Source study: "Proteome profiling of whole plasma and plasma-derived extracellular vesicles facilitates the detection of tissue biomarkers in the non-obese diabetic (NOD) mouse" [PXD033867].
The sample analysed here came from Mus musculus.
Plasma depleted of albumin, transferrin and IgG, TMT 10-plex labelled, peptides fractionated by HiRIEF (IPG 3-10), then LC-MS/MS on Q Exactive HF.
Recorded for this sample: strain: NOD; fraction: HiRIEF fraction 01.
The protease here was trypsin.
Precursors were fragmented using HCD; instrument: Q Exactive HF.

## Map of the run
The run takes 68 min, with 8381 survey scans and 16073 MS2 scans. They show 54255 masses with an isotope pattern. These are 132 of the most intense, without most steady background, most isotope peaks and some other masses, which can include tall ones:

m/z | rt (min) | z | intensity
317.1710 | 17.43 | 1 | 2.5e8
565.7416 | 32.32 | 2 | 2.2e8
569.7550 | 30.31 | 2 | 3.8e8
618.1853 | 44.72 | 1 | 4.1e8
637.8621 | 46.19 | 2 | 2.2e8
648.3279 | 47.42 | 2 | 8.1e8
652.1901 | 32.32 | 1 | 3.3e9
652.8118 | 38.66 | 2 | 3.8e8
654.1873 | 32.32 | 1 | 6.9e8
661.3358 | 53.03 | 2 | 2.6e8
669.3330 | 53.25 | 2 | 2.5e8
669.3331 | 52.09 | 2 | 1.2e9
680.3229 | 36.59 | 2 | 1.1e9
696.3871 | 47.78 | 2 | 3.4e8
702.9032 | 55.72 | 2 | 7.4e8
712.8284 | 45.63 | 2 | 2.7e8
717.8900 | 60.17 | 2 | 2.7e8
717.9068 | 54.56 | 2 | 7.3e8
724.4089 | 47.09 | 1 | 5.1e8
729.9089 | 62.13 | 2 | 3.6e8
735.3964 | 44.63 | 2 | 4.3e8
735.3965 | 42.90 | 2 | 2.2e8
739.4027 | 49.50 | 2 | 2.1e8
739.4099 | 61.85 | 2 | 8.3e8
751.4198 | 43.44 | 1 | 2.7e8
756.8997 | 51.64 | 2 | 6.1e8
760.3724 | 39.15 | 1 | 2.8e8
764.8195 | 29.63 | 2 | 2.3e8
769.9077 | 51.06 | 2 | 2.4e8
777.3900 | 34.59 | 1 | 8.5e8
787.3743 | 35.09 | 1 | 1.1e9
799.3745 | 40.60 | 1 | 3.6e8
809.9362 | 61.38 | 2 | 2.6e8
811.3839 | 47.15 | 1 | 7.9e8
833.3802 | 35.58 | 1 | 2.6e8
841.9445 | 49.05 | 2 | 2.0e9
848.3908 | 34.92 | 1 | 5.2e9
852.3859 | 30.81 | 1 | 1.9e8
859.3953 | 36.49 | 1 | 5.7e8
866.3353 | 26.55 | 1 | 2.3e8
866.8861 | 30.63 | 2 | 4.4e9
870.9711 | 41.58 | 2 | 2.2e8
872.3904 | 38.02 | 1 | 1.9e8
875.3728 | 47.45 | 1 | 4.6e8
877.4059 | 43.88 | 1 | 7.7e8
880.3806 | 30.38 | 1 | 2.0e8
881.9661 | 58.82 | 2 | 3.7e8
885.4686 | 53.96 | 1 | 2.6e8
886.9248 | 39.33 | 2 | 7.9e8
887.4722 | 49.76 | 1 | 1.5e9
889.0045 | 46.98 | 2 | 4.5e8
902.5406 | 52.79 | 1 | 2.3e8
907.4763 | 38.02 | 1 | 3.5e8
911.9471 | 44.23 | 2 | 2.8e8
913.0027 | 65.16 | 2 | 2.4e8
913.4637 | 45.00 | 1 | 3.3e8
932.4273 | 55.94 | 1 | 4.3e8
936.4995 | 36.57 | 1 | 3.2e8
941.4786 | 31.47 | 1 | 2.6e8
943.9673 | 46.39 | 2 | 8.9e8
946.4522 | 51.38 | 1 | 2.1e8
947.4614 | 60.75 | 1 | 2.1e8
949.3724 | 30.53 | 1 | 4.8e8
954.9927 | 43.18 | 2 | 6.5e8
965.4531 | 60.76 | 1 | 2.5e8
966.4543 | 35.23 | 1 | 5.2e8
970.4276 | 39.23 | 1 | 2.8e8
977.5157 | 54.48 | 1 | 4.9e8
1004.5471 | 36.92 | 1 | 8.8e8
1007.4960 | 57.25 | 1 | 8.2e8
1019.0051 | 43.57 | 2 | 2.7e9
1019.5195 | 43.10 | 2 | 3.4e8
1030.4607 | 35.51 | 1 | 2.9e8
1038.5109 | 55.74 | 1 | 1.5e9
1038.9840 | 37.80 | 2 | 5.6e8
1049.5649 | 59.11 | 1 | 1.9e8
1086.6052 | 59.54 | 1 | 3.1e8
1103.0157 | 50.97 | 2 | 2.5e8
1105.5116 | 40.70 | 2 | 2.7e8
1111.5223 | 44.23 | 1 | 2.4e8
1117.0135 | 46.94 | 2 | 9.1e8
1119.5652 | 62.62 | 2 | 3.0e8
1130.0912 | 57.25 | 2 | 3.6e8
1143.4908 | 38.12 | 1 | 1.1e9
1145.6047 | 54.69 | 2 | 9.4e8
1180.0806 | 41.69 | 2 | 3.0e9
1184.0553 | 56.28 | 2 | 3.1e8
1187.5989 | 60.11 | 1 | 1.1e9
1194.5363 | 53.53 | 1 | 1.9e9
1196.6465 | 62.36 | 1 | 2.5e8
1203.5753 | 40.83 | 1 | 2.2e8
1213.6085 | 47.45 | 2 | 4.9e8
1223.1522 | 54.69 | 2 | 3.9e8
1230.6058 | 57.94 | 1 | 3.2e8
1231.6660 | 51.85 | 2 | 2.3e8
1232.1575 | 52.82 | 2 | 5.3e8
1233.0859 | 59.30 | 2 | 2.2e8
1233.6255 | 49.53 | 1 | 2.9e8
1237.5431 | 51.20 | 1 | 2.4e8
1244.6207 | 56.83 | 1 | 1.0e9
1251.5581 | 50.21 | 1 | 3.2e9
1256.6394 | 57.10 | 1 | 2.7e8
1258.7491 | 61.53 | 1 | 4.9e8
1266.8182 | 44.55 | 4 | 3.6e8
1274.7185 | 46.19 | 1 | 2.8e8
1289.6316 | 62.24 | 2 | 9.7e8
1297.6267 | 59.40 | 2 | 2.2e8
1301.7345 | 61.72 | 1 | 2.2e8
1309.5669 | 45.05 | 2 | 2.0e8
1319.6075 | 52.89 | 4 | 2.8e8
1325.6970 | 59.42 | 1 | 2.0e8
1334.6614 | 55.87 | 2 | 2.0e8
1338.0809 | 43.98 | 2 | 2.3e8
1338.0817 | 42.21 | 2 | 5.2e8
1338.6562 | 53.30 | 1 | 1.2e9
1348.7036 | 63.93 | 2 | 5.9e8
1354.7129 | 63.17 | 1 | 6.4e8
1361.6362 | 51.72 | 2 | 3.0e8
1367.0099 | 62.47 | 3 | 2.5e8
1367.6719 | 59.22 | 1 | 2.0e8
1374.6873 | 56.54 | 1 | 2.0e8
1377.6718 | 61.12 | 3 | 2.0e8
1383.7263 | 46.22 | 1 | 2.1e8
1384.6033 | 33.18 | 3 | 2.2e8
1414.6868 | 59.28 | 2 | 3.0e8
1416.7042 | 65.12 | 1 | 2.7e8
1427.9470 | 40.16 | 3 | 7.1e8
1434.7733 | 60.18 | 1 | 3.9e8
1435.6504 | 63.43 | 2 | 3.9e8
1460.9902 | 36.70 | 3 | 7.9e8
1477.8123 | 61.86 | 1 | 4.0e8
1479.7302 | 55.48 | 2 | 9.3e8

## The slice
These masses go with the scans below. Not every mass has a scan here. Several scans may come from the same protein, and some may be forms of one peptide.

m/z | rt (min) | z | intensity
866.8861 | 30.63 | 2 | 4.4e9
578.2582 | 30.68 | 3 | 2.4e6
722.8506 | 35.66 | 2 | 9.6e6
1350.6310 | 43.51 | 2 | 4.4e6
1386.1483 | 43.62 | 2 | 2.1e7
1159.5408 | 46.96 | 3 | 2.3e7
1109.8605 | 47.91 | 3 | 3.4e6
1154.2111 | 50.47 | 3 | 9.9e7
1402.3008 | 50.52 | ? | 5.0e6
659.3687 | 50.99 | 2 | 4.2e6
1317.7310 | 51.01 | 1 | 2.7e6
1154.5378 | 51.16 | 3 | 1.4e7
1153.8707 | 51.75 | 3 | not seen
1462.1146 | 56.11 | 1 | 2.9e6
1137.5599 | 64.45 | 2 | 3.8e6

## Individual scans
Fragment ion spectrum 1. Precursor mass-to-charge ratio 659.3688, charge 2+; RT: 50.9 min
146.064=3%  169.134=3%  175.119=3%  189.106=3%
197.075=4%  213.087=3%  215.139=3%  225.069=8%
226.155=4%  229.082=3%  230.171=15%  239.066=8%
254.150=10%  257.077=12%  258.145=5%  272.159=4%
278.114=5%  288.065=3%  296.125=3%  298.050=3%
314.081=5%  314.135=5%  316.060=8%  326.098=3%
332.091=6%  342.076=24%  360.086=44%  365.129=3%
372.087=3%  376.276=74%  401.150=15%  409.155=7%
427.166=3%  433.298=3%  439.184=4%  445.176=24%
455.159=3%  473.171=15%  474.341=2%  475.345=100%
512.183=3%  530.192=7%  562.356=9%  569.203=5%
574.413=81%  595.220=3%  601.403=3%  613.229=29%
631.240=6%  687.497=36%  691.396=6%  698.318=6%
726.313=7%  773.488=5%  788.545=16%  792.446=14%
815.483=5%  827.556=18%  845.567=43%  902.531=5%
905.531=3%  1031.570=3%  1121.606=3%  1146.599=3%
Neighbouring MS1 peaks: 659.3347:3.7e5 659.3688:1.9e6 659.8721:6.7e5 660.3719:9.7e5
Ions assigned: 376.276 = y1 +K(tmt) | 562.356 = y2 +W | 691.396 = y3 +E | 792.446 = y4 +T | 905.531 = y5 +I | 1121.606 = y7 +DT | 169.134 = a2 | 230.171 = cleaved tag
Proposed sequence: VPDTITEWK(tmt) - fairly confident

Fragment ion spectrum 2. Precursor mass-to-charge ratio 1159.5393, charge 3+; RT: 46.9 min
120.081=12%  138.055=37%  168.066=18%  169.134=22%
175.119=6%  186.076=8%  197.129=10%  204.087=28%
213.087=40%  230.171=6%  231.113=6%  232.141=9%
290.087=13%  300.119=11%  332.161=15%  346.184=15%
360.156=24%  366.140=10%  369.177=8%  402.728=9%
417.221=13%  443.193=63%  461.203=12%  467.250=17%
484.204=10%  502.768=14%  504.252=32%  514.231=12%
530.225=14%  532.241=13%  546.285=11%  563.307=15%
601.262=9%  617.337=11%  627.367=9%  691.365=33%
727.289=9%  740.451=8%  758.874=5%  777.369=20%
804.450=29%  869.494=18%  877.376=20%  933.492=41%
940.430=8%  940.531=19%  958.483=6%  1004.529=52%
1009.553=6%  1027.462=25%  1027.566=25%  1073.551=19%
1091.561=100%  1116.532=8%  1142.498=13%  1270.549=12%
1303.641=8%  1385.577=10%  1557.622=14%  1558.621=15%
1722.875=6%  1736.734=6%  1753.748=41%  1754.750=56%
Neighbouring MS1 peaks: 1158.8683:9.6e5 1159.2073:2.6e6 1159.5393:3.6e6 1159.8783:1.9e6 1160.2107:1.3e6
Ions assigned: 175.119 = y1 +R | 232.141 = y2 +G | 346.184 = y3 +N | 417.221 = y4 +A | 504.252 = y5 +S | 617.337 = y6 +L | 777.369 = y7 +C(cam) | 940.430 = y8 +Y | 1027.462 = y9 +S | 514.231 = y9++ | 1142.498 = y10 +D | 1270.549 = y11 +Q | 1385.577 = y12 +D | 1557.622 = y14 +GD | 1753.748 = y16 +PV | 877.376 = y16++ | 563.307 = b3 +(tmt)-M(ox)SV | 691.365 = b4 +Q | 804.450 = b5 +L | 933.492 = b6 +E | 1004.529 = b7 +A | 1091.561 = b8 +S | 1303.641 = b10 +PD | 1736.734 = y16-NH3 | 627.367 = b4-CH4SO | 740.451 = b5-CH4SO | 869.494 = b6-CH4SO | 940.531 = b7-CH4SO | 1027.566 = b8-CH4SO | 1073.551 = b8-H2O | 169.134 = internal VP-CO | 197.129 = internal VP | 213.087 = internal PD | 300.119 = internal SPD | 360.156 = internal PDF | 369.177 = internal PVGD | 461.203 = internal PDFT | 484.204 = internal PVGDD | 532.241 = internal PDFTA | 120.081 = Imm-F | 230.171 = cleaved tag | 1558.621 = y14 isotope | 1754.750 = y16 isotope
Proposed sequence: (tmt)-M(ox)SVQLEASPDFTAVPVGDDQDSYC(cam)LSANGR selected as M+2 - confident

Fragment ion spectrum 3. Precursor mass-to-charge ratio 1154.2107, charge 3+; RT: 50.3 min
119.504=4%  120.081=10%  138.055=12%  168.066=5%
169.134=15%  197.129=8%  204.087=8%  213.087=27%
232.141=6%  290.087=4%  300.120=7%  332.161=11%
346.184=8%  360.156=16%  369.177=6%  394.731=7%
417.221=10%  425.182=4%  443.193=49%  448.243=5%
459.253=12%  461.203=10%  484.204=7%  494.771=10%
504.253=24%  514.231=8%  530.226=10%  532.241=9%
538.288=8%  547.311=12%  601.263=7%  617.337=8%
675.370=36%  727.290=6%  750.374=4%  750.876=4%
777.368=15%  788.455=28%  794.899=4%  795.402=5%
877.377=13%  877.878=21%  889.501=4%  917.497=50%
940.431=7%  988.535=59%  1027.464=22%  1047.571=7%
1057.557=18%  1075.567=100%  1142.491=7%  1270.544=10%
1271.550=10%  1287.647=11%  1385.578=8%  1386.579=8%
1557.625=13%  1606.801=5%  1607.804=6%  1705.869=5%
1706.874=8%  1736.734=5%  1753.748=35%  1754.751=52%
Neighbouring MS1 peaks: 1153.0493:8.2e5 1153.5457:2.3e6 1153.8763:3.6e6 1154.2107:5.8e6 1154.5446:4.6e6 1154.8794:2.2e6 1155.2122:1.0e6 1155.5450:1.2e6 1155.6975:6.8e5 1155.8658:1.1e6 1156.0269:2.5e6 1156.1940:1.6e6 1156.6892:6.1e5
Ions assigned: 232.141 = y2 +GR | 346.184 = y3 +N | 417.221 = y4 +A | 504.253 = y5 +S | 617.337 = y6 +L | 777.368 = y7 +C(cam) | 940.431 = y8 +Y | 1027.464 = y9 +S | 514.231 = y9++ | 1142.491 = y10 +D | 1270.544 = y11 +Q | 1385.578 = y12 +D | 1557.625 = y14 +GD | 1753.748 = y16 +PV | 877.377 = y16++ | 448.243 = b2 +(tmt)-MS | 547.311 = b3 +V | 675.370 = b4 +Q | 788.455 = b5 +L | 917.497 = b6 +E | 988.535 = b7 +A | 1075.567 = b8 +S | 1287.647 = b10 +PD | 1606.801 = b13 +FTA | 1705.869 = b14 +V | 1736.734 = y16-NH3 | 1057.557 = b8-H2O | 889.501 = a6 | 1047.571 = a8 | 169.134 = internal VP-CO | 197.129 = internal VP | 213.087 = internal PD | 300.120 = internal SPD | 360.156 = internal PDF | 369.177 = internal PVGD | 461.203 = internal PDFT | 484.204 = internal PVGDD | 532.241 = internal PDFTA | 120.081 = Imm-F | 877.878 = y16++ isotope | 1271.550 = y11 isotope | 1386.579 = y12 isotope | 1607.804 = b13 isotope | 1706.874 = b14 isotope | 1754.751 = y16 isotope
Proposed sequence: (tmt)-MSVQLEASPDFTAVPVGDDQDSYC(cam)LSANGR selected as M+2 - confident

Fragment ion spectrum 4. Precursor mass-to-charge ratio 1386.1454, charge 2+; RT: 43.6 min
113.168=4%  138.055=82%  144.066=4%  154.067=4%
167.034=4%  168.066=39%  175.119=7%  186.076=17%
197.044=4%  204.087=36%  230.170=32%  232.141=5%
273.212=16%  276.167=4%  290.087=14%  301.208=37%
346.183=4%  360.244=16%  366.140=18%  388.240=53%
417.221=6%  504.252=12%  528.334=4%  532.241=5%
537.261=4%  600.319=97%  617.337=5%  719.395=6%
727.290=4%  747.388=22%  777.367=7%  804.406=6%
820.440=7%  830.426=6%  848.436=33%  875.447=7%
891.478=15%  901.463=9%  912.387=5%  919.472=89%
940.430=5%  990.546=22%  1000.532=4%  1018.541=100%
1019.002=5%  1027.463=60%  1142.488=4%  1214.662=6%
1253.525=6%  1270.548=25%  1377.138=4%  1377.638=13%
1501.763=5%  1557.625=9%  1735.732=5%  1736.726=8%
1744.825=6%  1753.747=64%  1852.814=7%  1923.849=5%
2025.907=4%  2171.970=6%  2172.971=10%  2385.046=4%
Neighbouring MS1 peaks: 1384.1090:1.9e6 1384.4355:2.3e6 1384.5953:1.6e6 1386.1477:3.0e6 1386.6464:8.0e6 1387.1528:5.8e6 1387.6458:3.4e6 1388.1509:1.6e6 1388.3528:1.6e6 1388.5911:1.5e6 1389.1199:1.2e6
Ions assigned: 175.119 = y1 +R | 232.141 = y2 +G | 346.183 = y3 +N | 417.221 = y4 +A | 504.252 = y5 +S | 617.337 = y6 +L | 777.367 = y7 +C(cam) | 940.430 = y8 +Y | 1027.463 = y9 +S | 1142.488 = y10 +D | 1270.548 = y11 +Q | 1557.625 = y14 +GDD | 1753.747 = y16 +PV | 1852.814 = y17 +V | 1923.849 = y18 +A | 2171.970 = y20 +FT | 301.208 = b1 +(tmt)-A | 388.240 = b2 +S | 600.319 = b4 +PD | 747.388 = b5 +F | 848.436 = b6 +T | 919.472 = b7 +A | 1018.541 = b8 +V | 1214.662 = b10 +PV | 1744.825 = b15 | 1253.525 = y11-NH3 | 1735.732 = y16-H2O | 1736.726 = y16-NH3 | 830.426 = b6-H2O | 901.463 = b7-H2O | 1000.532 = b8-H2O | 273.212 = a1 | 360.244 = a2 | 719.395 = a5 | 820.440 = a6 | 891.478 = a7 | 990.546 = a8 | 1377.138 = p-H2O++ | 1377.638 = p-NH3++ | 532.241 = internal PDFTA | 230.170 = cleaved tag | 2172.971 = y20 isotope
Proposed sequence: (tmt)-ASPDFTAVPVGDDQDSYC(cam)LSANGR - confident

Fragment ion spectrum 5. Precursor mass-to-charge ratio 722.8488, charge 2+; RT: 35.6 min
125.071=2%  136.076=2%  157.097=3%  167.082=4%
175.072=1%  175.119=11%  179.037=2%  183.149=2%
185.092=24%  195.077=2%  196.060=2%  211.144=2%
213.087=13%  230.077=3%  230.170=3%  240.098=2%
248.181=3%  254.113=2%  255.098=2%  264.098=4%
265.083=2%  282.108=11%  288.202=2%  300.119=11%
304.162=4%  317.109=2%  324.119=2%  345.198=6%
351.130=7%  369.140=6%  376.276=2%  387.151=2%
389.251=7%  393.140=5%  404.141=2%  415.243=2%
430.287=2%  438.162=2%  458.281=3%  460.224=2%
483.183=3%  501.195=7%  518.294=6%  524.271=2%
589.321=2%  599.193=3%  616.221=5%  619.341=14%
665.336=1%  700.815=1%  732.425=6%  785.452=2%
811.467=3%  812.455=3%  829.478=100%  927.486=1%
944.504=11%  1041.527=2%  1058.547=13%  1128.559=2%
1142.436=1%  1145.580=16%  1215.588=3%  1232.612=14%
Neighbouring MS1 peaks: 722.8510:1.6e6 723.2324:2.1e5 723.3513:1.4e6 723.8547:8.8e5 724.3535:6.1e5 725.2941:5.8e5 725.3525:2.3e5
Ions assigned: 175.119 = y1 +R | 288.202 = y2 +I | 389.251 = y3 +T | 518.294 = y4 +E | 619.341 = y5 +T | 732.425 = y6 +L | 829.478 = y7 +P | 415.243 = y7++ | 944.504 = y8 +D | 1058.547 = y9 +N | 1145.580 = y10 +S | 1232.612 = y11 +S | 665.336 = y12++ +P | 213.087 = b2 +DP | 300.119 = b3 +S | 387.151 = b4 +S | 501.195 = b5 +N | 616.221 = b6 +D | 811.467 = y7-H2O | 812.455 = y7-NH3 | 927.486 = y8-NH3 | 1041.527 = y9-NH3 | 1128.559 = y10-NH3 | 1215.588 = y11-NH3 | 195.077 = b2-H2O | 282.108 = b3-H2O | 369.140 = b4-H2O | 483.183 = b5-H2O | 599.193 = b6-NH3 | 185.092 = a2 | 175.072 = internal SS | 183.149 = internal PL-CO | 211.144 = internal PL | 230.077 = internal ND | 317.109 = internal SND | 404.141 = internal SSND
Proposed sequence: DPSSNDPLTETIR - confident

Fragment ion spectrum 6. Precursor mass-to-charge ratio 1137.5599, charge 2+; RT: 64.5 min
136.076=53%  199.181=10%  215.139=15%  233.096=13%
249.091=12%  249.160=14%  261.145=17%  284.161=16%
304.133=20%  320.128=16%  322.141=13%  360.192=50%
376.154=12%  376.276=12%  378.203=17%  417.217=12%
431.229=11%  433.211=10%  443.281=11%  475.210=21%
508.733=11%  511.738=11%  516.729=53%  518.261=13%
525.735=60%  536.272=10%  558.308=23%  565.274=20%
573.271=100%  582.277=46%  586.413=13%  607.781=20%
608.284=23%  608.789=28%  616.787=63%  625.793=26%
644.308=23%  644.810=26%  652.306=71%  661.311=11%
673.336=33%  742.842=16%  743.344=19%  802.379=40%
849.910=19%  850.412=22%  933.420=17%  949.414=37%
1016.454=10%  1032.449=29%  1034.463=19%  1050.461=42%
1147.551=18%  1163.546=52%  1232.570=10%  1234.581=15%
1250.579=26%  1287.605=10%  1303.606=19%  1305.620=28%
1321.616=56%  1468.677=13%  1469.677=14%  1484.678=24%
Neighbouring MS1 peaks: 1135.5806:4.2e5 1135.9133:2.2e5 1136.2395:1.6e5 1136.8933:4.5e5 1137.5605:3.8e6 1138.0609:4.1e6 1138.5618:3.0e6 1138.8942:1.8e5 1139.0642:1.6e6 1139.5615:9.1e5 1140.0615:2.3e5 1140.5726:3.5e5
Ions assigned: 261.145 = y2 +LE | 443.281 = b3 +(tmt)-GGV | 558.308 = b4 +D | 673.336 = b5 +D | 802.379 = b6 +E | 949.414 = b7 +M(ox) | 1050.461 = b8 +T | 1163.546 = b9 +L | 1250.579 = b10 +S | 1321.616 = b11 +A | 1484.678 = b12 +Y | 1032.449 = b8-H2O | 1232.570 = b10-H2O | 1303.606 = b11-H2O | 304.133 = internal TMA | 322.141 = internal SAY | 360.192 = internal YIT-H2O | 378.203 = internal YIT | 417.217 = internal ITMA | 136.076 = Imm-Y
Proposed sequence: (tmt)-GGVDDEM(ox)TLSAYITMALLE - confident

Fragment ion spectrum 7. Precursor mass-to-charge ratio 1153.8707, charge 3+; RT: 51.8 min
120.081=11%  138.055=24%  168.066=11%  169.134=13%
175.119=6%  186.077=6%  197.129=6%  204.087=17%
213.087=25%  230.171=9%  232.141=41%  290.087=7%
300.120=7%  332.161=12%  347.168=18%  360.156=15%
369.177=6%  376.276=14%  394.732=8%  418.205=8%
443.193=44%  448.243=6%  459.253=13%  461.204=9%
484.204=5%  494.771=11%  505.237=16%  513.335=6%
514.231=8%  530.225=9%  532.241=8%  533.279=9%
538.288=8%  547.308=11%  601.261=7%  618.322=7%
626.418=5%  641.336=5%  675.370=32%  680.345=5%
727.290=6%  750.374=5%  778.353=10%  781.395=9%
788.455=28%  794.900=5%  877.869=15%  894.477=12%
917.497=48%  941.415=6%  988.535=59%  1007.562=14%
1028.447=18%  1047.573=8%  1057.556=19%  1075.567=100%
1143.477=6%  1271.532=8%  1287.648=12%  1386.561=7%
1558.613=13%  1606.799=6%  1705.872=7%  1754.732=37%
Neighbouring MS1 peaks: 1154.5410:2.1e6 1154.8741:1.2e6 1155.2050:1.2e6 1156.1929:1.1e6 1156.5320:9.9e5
Ions assigned: 175.119 = y1 +R | 232.141 = y2 +G | 347.168 = y3 +N(deam) | 418.205 = y4 +A | 505.237 = y5 +S | 618.322 = y6 +L | 778.353 = y7 +C(cam) | 941.415 = y8 +Y | 1028.447 = y9 +S | 1143.477 = y10 +D | 1271.532 = y11 +Q | 1386.561 = y12 +D | 1558.613 = y14 +GD | 1754.732 = y16 +PV | 877.869 = y16++ | 448.243 = b2 +(tmt)-MS | 547.308 = b3 +V | 675.370 = b4 +Q | 788.455 = b5 +L | 917.497 = b6 +E | 988.535 = b7 +A | 1075.567 = b8 +S | 1287.648 = b10 +PD | 1606.799 = b13 +FTA | 1705.872 = b14 +V | 1057.556 = b8-H2O | 1047.573 = a8 | 169.134 = internal VP-CO | 197.129 = internal VP | 213.087 = internal PD | 300.120 = internal SPD | 360.156 = internal PDF | 369.177 = internal PVGD | 461.204 = internal PDFT | 484.204 = internal PVGDD | 532.241 = internal PDFTA | 120.081 = Imm-F | 230.171 = cleaved tag
Proposed sequence: (tmt)-MSVQLEASPDFTAVPVGDDQDSYC(cam)LSAN(deam)GR - confident

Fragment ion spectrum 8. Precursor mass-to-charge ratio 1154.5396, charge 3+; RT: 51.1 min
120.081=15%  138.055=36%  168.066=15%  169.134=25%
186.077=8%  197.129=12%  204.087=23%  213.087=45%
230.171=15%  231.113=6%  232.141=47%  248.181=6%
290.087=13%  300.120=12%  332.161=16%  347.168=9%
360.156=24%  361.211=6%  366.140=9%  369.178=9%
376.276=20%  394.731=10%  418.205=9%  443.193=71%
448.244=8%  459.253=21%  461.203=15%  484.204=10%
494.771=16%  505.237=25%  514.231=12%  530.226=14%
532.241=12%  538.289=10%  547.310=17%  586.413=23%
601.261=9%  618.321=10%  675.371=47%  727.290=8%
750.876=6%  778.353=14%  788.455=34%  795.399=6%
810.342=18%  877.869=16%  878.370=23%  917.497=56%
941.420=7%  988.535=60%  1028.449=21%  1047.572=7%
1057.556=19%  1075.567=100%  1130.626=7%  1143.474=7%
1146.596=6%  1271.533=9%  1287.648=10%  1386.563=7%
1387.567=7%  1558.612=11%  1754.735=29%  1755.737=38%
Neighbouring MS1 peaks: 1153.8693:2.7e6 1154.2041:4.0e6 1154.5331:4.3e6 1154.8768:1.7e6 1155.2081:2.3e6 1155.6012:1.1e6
Ions assigned: 232.141 = y2 +GR | 347.168 = y3 +N(deam) | 418.205 = y4 +A | 505.237 = y5 +S | 618.321 = y6 +L | 778.353 = y7 +C(cam) | 941.420 = y8 +Y | 1028.449 = y9 +S | 1143.474 = y10 +D | 1271.533 = y11 +Q | 1386.563 = y12 +D | 1558.612 = y14 +GD | 1754.735 = y16 +PV | 877.869 = y16++ | 361.211 = b1 +(tmt)-M | 448.244 = b2 +S | 547.310 = b3 +V | 675.371 = b4 +Q | 788.455 = b5 +L | 917.497 = b6 +E | 988.535 = b7 +A | 1075.567 = b8 +S | 1287.648 = b10 +PD | 1057.556 = b8-H2O | 1047.572 = a8 | 169.134 = internal VP-CO | 197.129 = internal VP | 213.087 = internal PD | 300.120 = internal SPD | 360.156 = internal PDF | 369.178 = internal PVGD | 461.203 = internal PDFT | 484.204 = internal PVGDD | 532.241 = internal PDFTA | 120.081 = Imm-F | 230.171 = cleaved tag | 878.370 = y16++ isotope | 1387.567 = y12 isotope | 1755.737 = y16 isotope
Proposed sequence: (tmt)-MSVQLEASPDFTAVPVGDDQDSYC(cam)LSAN(deam)GR selected as M+2 - fairly confident

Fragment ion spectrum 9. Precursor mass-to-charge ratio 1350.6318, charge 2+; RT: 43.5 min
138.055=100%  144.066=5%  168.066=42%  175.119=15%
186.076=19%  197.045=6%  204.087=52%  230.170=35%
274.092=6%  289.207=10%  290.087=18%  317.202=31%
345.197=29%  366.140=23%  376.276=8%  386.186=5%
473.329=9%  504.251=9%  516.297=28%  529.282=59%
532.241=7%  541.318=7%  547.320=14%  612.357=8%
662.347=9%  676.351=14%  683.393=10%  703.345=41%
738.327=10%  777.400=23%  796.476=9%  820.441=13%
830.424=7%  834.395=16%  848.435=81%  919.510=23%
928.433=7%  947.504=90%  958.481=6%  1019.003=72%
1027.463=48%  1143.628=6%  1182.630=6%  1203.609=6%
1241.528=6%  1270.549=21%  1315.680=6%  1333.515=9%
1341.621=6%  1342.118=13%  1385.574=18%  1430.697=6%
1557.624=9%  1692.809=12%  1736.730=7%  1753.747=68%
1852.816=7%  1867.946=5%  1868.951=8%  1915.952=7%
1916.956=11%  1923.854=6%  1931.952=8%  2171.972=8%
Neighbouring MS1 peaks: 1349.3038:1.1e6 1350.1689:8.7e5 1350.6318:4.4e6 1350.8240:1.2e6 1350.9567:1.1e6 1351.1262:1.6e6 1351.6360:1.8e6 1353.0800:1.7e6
Relative to scan 4, the neutral mass is about 71.03 Da lighter. The peaks in common include that scan's y1, y5, y9, y11, y14, y16, y17 and y20. Moved by the same mass: scan 4's b4 to 529.282 (b3 here), b5 to 676.351 (b4 here), b6 to 777.400 (b5 here), b7 to 848.435 (b6 here), b8 to 947.504 (b7 here).
Ions assigned: 175.119 = y1 +R | 504.251 = y5 | 1027.463 = y9 | 1270.549 = y11 +QD | 1385.574 = y12 +D | 1557.624 = y14 +GD | 1753.747 = y16 +PV | 1852.816 = y17 +V | 2171.972 = y20 +FTA | 317.202 = b1 +(tmt)-S | 529.282 = b3 +PD | 676.351 = b4 +F | 777.400 = b5 +T | 848.435 = b6 +A | 947.504 = b7 +V | 1143.628 = b9 +PV | 1315.680 = b11 +GD | 1430.697 = b12 +D | 1736.730 = y16-NH3 | 830.424 = b6-H2O | 1182.630 = b10-H2O | 289.207 = a1 | 820.441 = a6 | 919.510 = a7 | 1341.621 = p-H2O++ | 1342.118 = p-NH3++ | 532.241 = internal PDFTA | 230.170 = cleaved tag
Proposed sequence: (tmt)-SPDFTAVPVGDDQDSYC(cam)LSANGR - confident

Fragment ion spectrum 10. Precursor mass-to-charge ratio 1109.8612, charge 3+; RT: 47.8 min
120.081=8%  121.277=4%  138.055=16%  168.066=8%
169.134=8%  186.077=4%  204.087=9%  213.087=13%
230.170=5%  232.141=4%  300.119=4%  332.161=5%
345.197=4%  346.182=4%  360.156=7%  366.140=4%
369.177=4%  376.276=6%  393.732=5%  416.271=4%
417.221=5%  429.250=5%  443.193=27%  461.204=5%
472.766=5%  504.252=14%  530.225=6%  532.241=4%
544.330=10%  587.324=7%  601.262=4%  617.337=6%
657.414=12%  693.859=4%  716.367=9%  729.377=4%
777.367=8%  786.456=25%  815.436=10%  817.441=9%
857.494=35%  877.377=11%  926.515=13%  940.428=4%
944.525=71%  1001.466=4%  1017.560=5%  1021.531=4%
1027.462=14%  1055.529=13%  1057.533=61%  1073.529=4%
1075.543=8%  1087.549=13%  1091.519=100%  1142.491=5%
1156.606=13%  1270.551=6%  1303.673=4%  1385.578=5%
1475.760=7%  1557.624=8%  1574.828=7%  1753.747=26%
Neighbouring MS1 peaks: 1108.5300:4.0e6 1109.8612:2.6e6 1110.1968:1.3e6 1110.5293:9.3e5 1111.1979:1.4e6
Against scan 4, the neutral mass is about 556.29 Da heavier. The peaks in common include that scan's y6, y7, y8, y9, y10, y11, y14 and y16. Moved by the same mass: that scan's b1 to 857.494 (b6 here), b2 to 944.525 (b7 here), b4 to 1156.606 (b9 here), b5 to 1303.673 (b10 here), b7 to 1475.760 (b12 here).
Ions assigned: 232.141 = y2 +GR | 346.182 = y3 +N | 417.221 = y4 +A | 504.252 = y5 +S | 617.337 = y6 +L | 777.367 = y7 +C(cam) | 940.428 = y8 +Y | 1027.462 = y9 +S | 1142.491 = y10 +D | 1270.551 = y11 +Q | 1385.578 = y12 +D | 1557.624 = y14 +GD | 1753.747 = y16 +PV | 877.377 = y16++ | 416.271 = b2 +(tmt)-SV | 544.330 = b3 +Q | 657.414 = b4 +L | 786.456 = b5 +E | 857.494 = b6 +A | 944.525 = b7 +S | 1156.606 = b9 +PD | 1303.673 = b10 +F | 1475.760 = b12 +TA | 1574.828 = b13 +V | 926.515 = b7-H2O | 213.087 = internal PD | 300.119 = internal SPD | 360.156 = internal PDF | 369.177 = internal PVGD | 461.204 = internal PDFT | 532.241 = internal PDFTA | 120.081 = Imm-F | 230.170 = cleaved tag
Proposed sequence: (tmt)-SVQLEASPDFTAVPVGDDQDSYC(cam)LSANGR - confident

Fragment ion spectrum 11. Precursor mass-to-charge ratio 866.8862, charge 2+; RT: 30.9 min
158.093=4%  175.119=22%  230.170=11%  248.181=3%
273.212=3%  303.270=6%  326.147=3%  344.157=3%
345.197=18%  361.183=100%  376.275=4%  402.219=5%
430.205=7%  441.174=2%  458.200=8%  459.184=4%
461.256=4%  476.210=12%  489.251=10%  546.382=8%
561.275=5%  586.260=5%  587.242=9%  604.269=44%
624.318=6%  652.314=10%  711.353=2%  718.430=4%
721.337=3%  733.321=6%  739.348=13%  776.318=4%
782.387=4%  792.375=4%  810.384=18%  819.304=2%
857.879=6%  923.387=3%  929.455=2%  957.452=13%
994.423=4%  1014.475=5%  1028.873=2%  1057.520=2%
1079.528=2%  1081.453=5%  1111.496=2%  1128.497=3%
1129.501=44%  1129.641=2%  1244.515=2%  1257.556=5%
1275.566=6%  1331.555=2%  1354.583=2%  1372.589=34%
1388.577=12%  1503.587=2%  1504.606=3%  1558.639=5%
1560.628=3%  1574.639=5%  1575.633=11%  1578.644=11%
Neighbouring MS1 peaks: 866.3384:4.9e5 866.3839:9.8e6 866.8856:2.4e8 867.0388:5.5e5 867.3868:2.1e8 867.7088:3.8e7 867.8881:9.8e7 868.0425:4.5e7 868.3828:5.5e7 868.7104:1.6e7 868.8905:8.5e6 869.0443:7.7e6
Ions assigned: 175.119 = y1 +R | 361.183 = y3 +GE | 476.210 = y4 +N(deam) | 604.269 = y5 +Q | 776.318 = y7 +GD | 923.387 = y8 +F | 994.423 = y9 +A | 1081.453 = y10 +S | 1244.515 = y11 +Y | 1331.555 = y12 +S | 1388.577 = y13 +G | 345.197 = b1 +(tmt)-D | 402.219 = b2 +G | 489.251 = b3 +S | 652.314 = b4 +Y | 739.348 = b5 +S | 810.384 = b6 +A | 957.452 = b7 +F | 1014.475 = b8 +G | 1129.501 = b9 +D | 1257.556 = b10 +Q | 1372.589 = b11 +N(deam) | 1558.639 = b13 +GE | 158.093 = y1-NH3 | 344.157 = y3-NH3 | 458.200 = y4-H2O | 459.184 = y4-NH3 | 586.260 = y5-H2O | 587.242 = y5-NH3 | 721.337 = b5-H2O | 792.375 = b6-H2O | 1111.496 = b9-H2O | 1354.583 = b11-H2O | 461.256 = a3 | 624.318 = a4 | 711.353 = a5 | 782.387 = a6 | 929.455 = a7 | 857.879 = p-H2O++ | 230.170 = cleaved tag
Proposed sequence: (tmt)-DGSYSAFGDQN(deam)GER - confident

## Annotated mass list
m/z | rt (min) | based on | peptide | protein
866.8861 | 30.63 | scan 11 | (tmt)-DGSYSAFGDQN(deam)GER | Mug1 (or a close relative)
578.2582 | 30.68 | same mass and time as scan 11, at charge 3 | (tmt)-DGSYSAFGDQN(deam)GER | Mug1 (or a close relative)
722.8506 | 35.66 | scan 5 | DPSSNDPLTETIR | Mug1
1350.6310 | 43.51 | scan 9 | (tmt)-SPDFTAVPVGDDQDSYC(cam)LSANGR | Mug1
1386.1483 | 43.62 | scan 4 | (tmt)-ASPDFTAVPVGDDQDSYC(cam)LSANGR | Mug1
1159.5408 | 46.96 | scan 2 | (tmt)-M(ox)SVQLEASPDFTAVPVGDDQDSYC(cam)LSANGR selected as M+2 | Mug1
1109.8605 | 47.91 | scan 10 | (tmt)-SVQLEASPDFTAVPVGDDQDSYC(cam)LSANGR | Mug1
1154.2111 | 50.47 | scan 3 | (tmt)-MSVQLEASPDFTAVPVGDDQDSYC(cam)LSANGR selected as M+2 | Mug1
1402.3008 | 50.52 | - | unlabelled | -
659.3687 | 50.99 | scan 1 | VPDTITEWK(tmt) | Mug1 (or a close relative)
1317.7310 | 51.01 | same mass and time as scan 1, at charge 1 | VPDTITEWK(tmt) | Mug1 (or a close relative)
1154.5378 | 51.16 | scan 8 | (tmt)-MSVQLEASPDFTAVPVGDDQDSYC(cam)LSAN(deam)GR selected as M+2 | Mug1
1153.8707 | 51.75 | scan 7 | (tmt)-MSVQLEASPDFTAVPVGDDQDSYC(cam)LSAN(deam)GR | Mug1
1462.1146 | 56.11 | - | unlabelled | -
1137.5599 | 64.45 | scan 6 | (tmt)-GGVDDEM(ox)TLSAYITMALLE | Mug1

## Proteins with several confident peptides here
- Scans 1, 2, 3, 4, 5, 6, 7, 8, 9, 10 and 11: 8 peptides of Murinoglobulin-1 (Mug1, P28665). These scans cover residues 722-734, 760-768, 826-855, 1024-1037 and 1095-1113 of its 1476 residues. 2 of the peptides could also come from a close relative.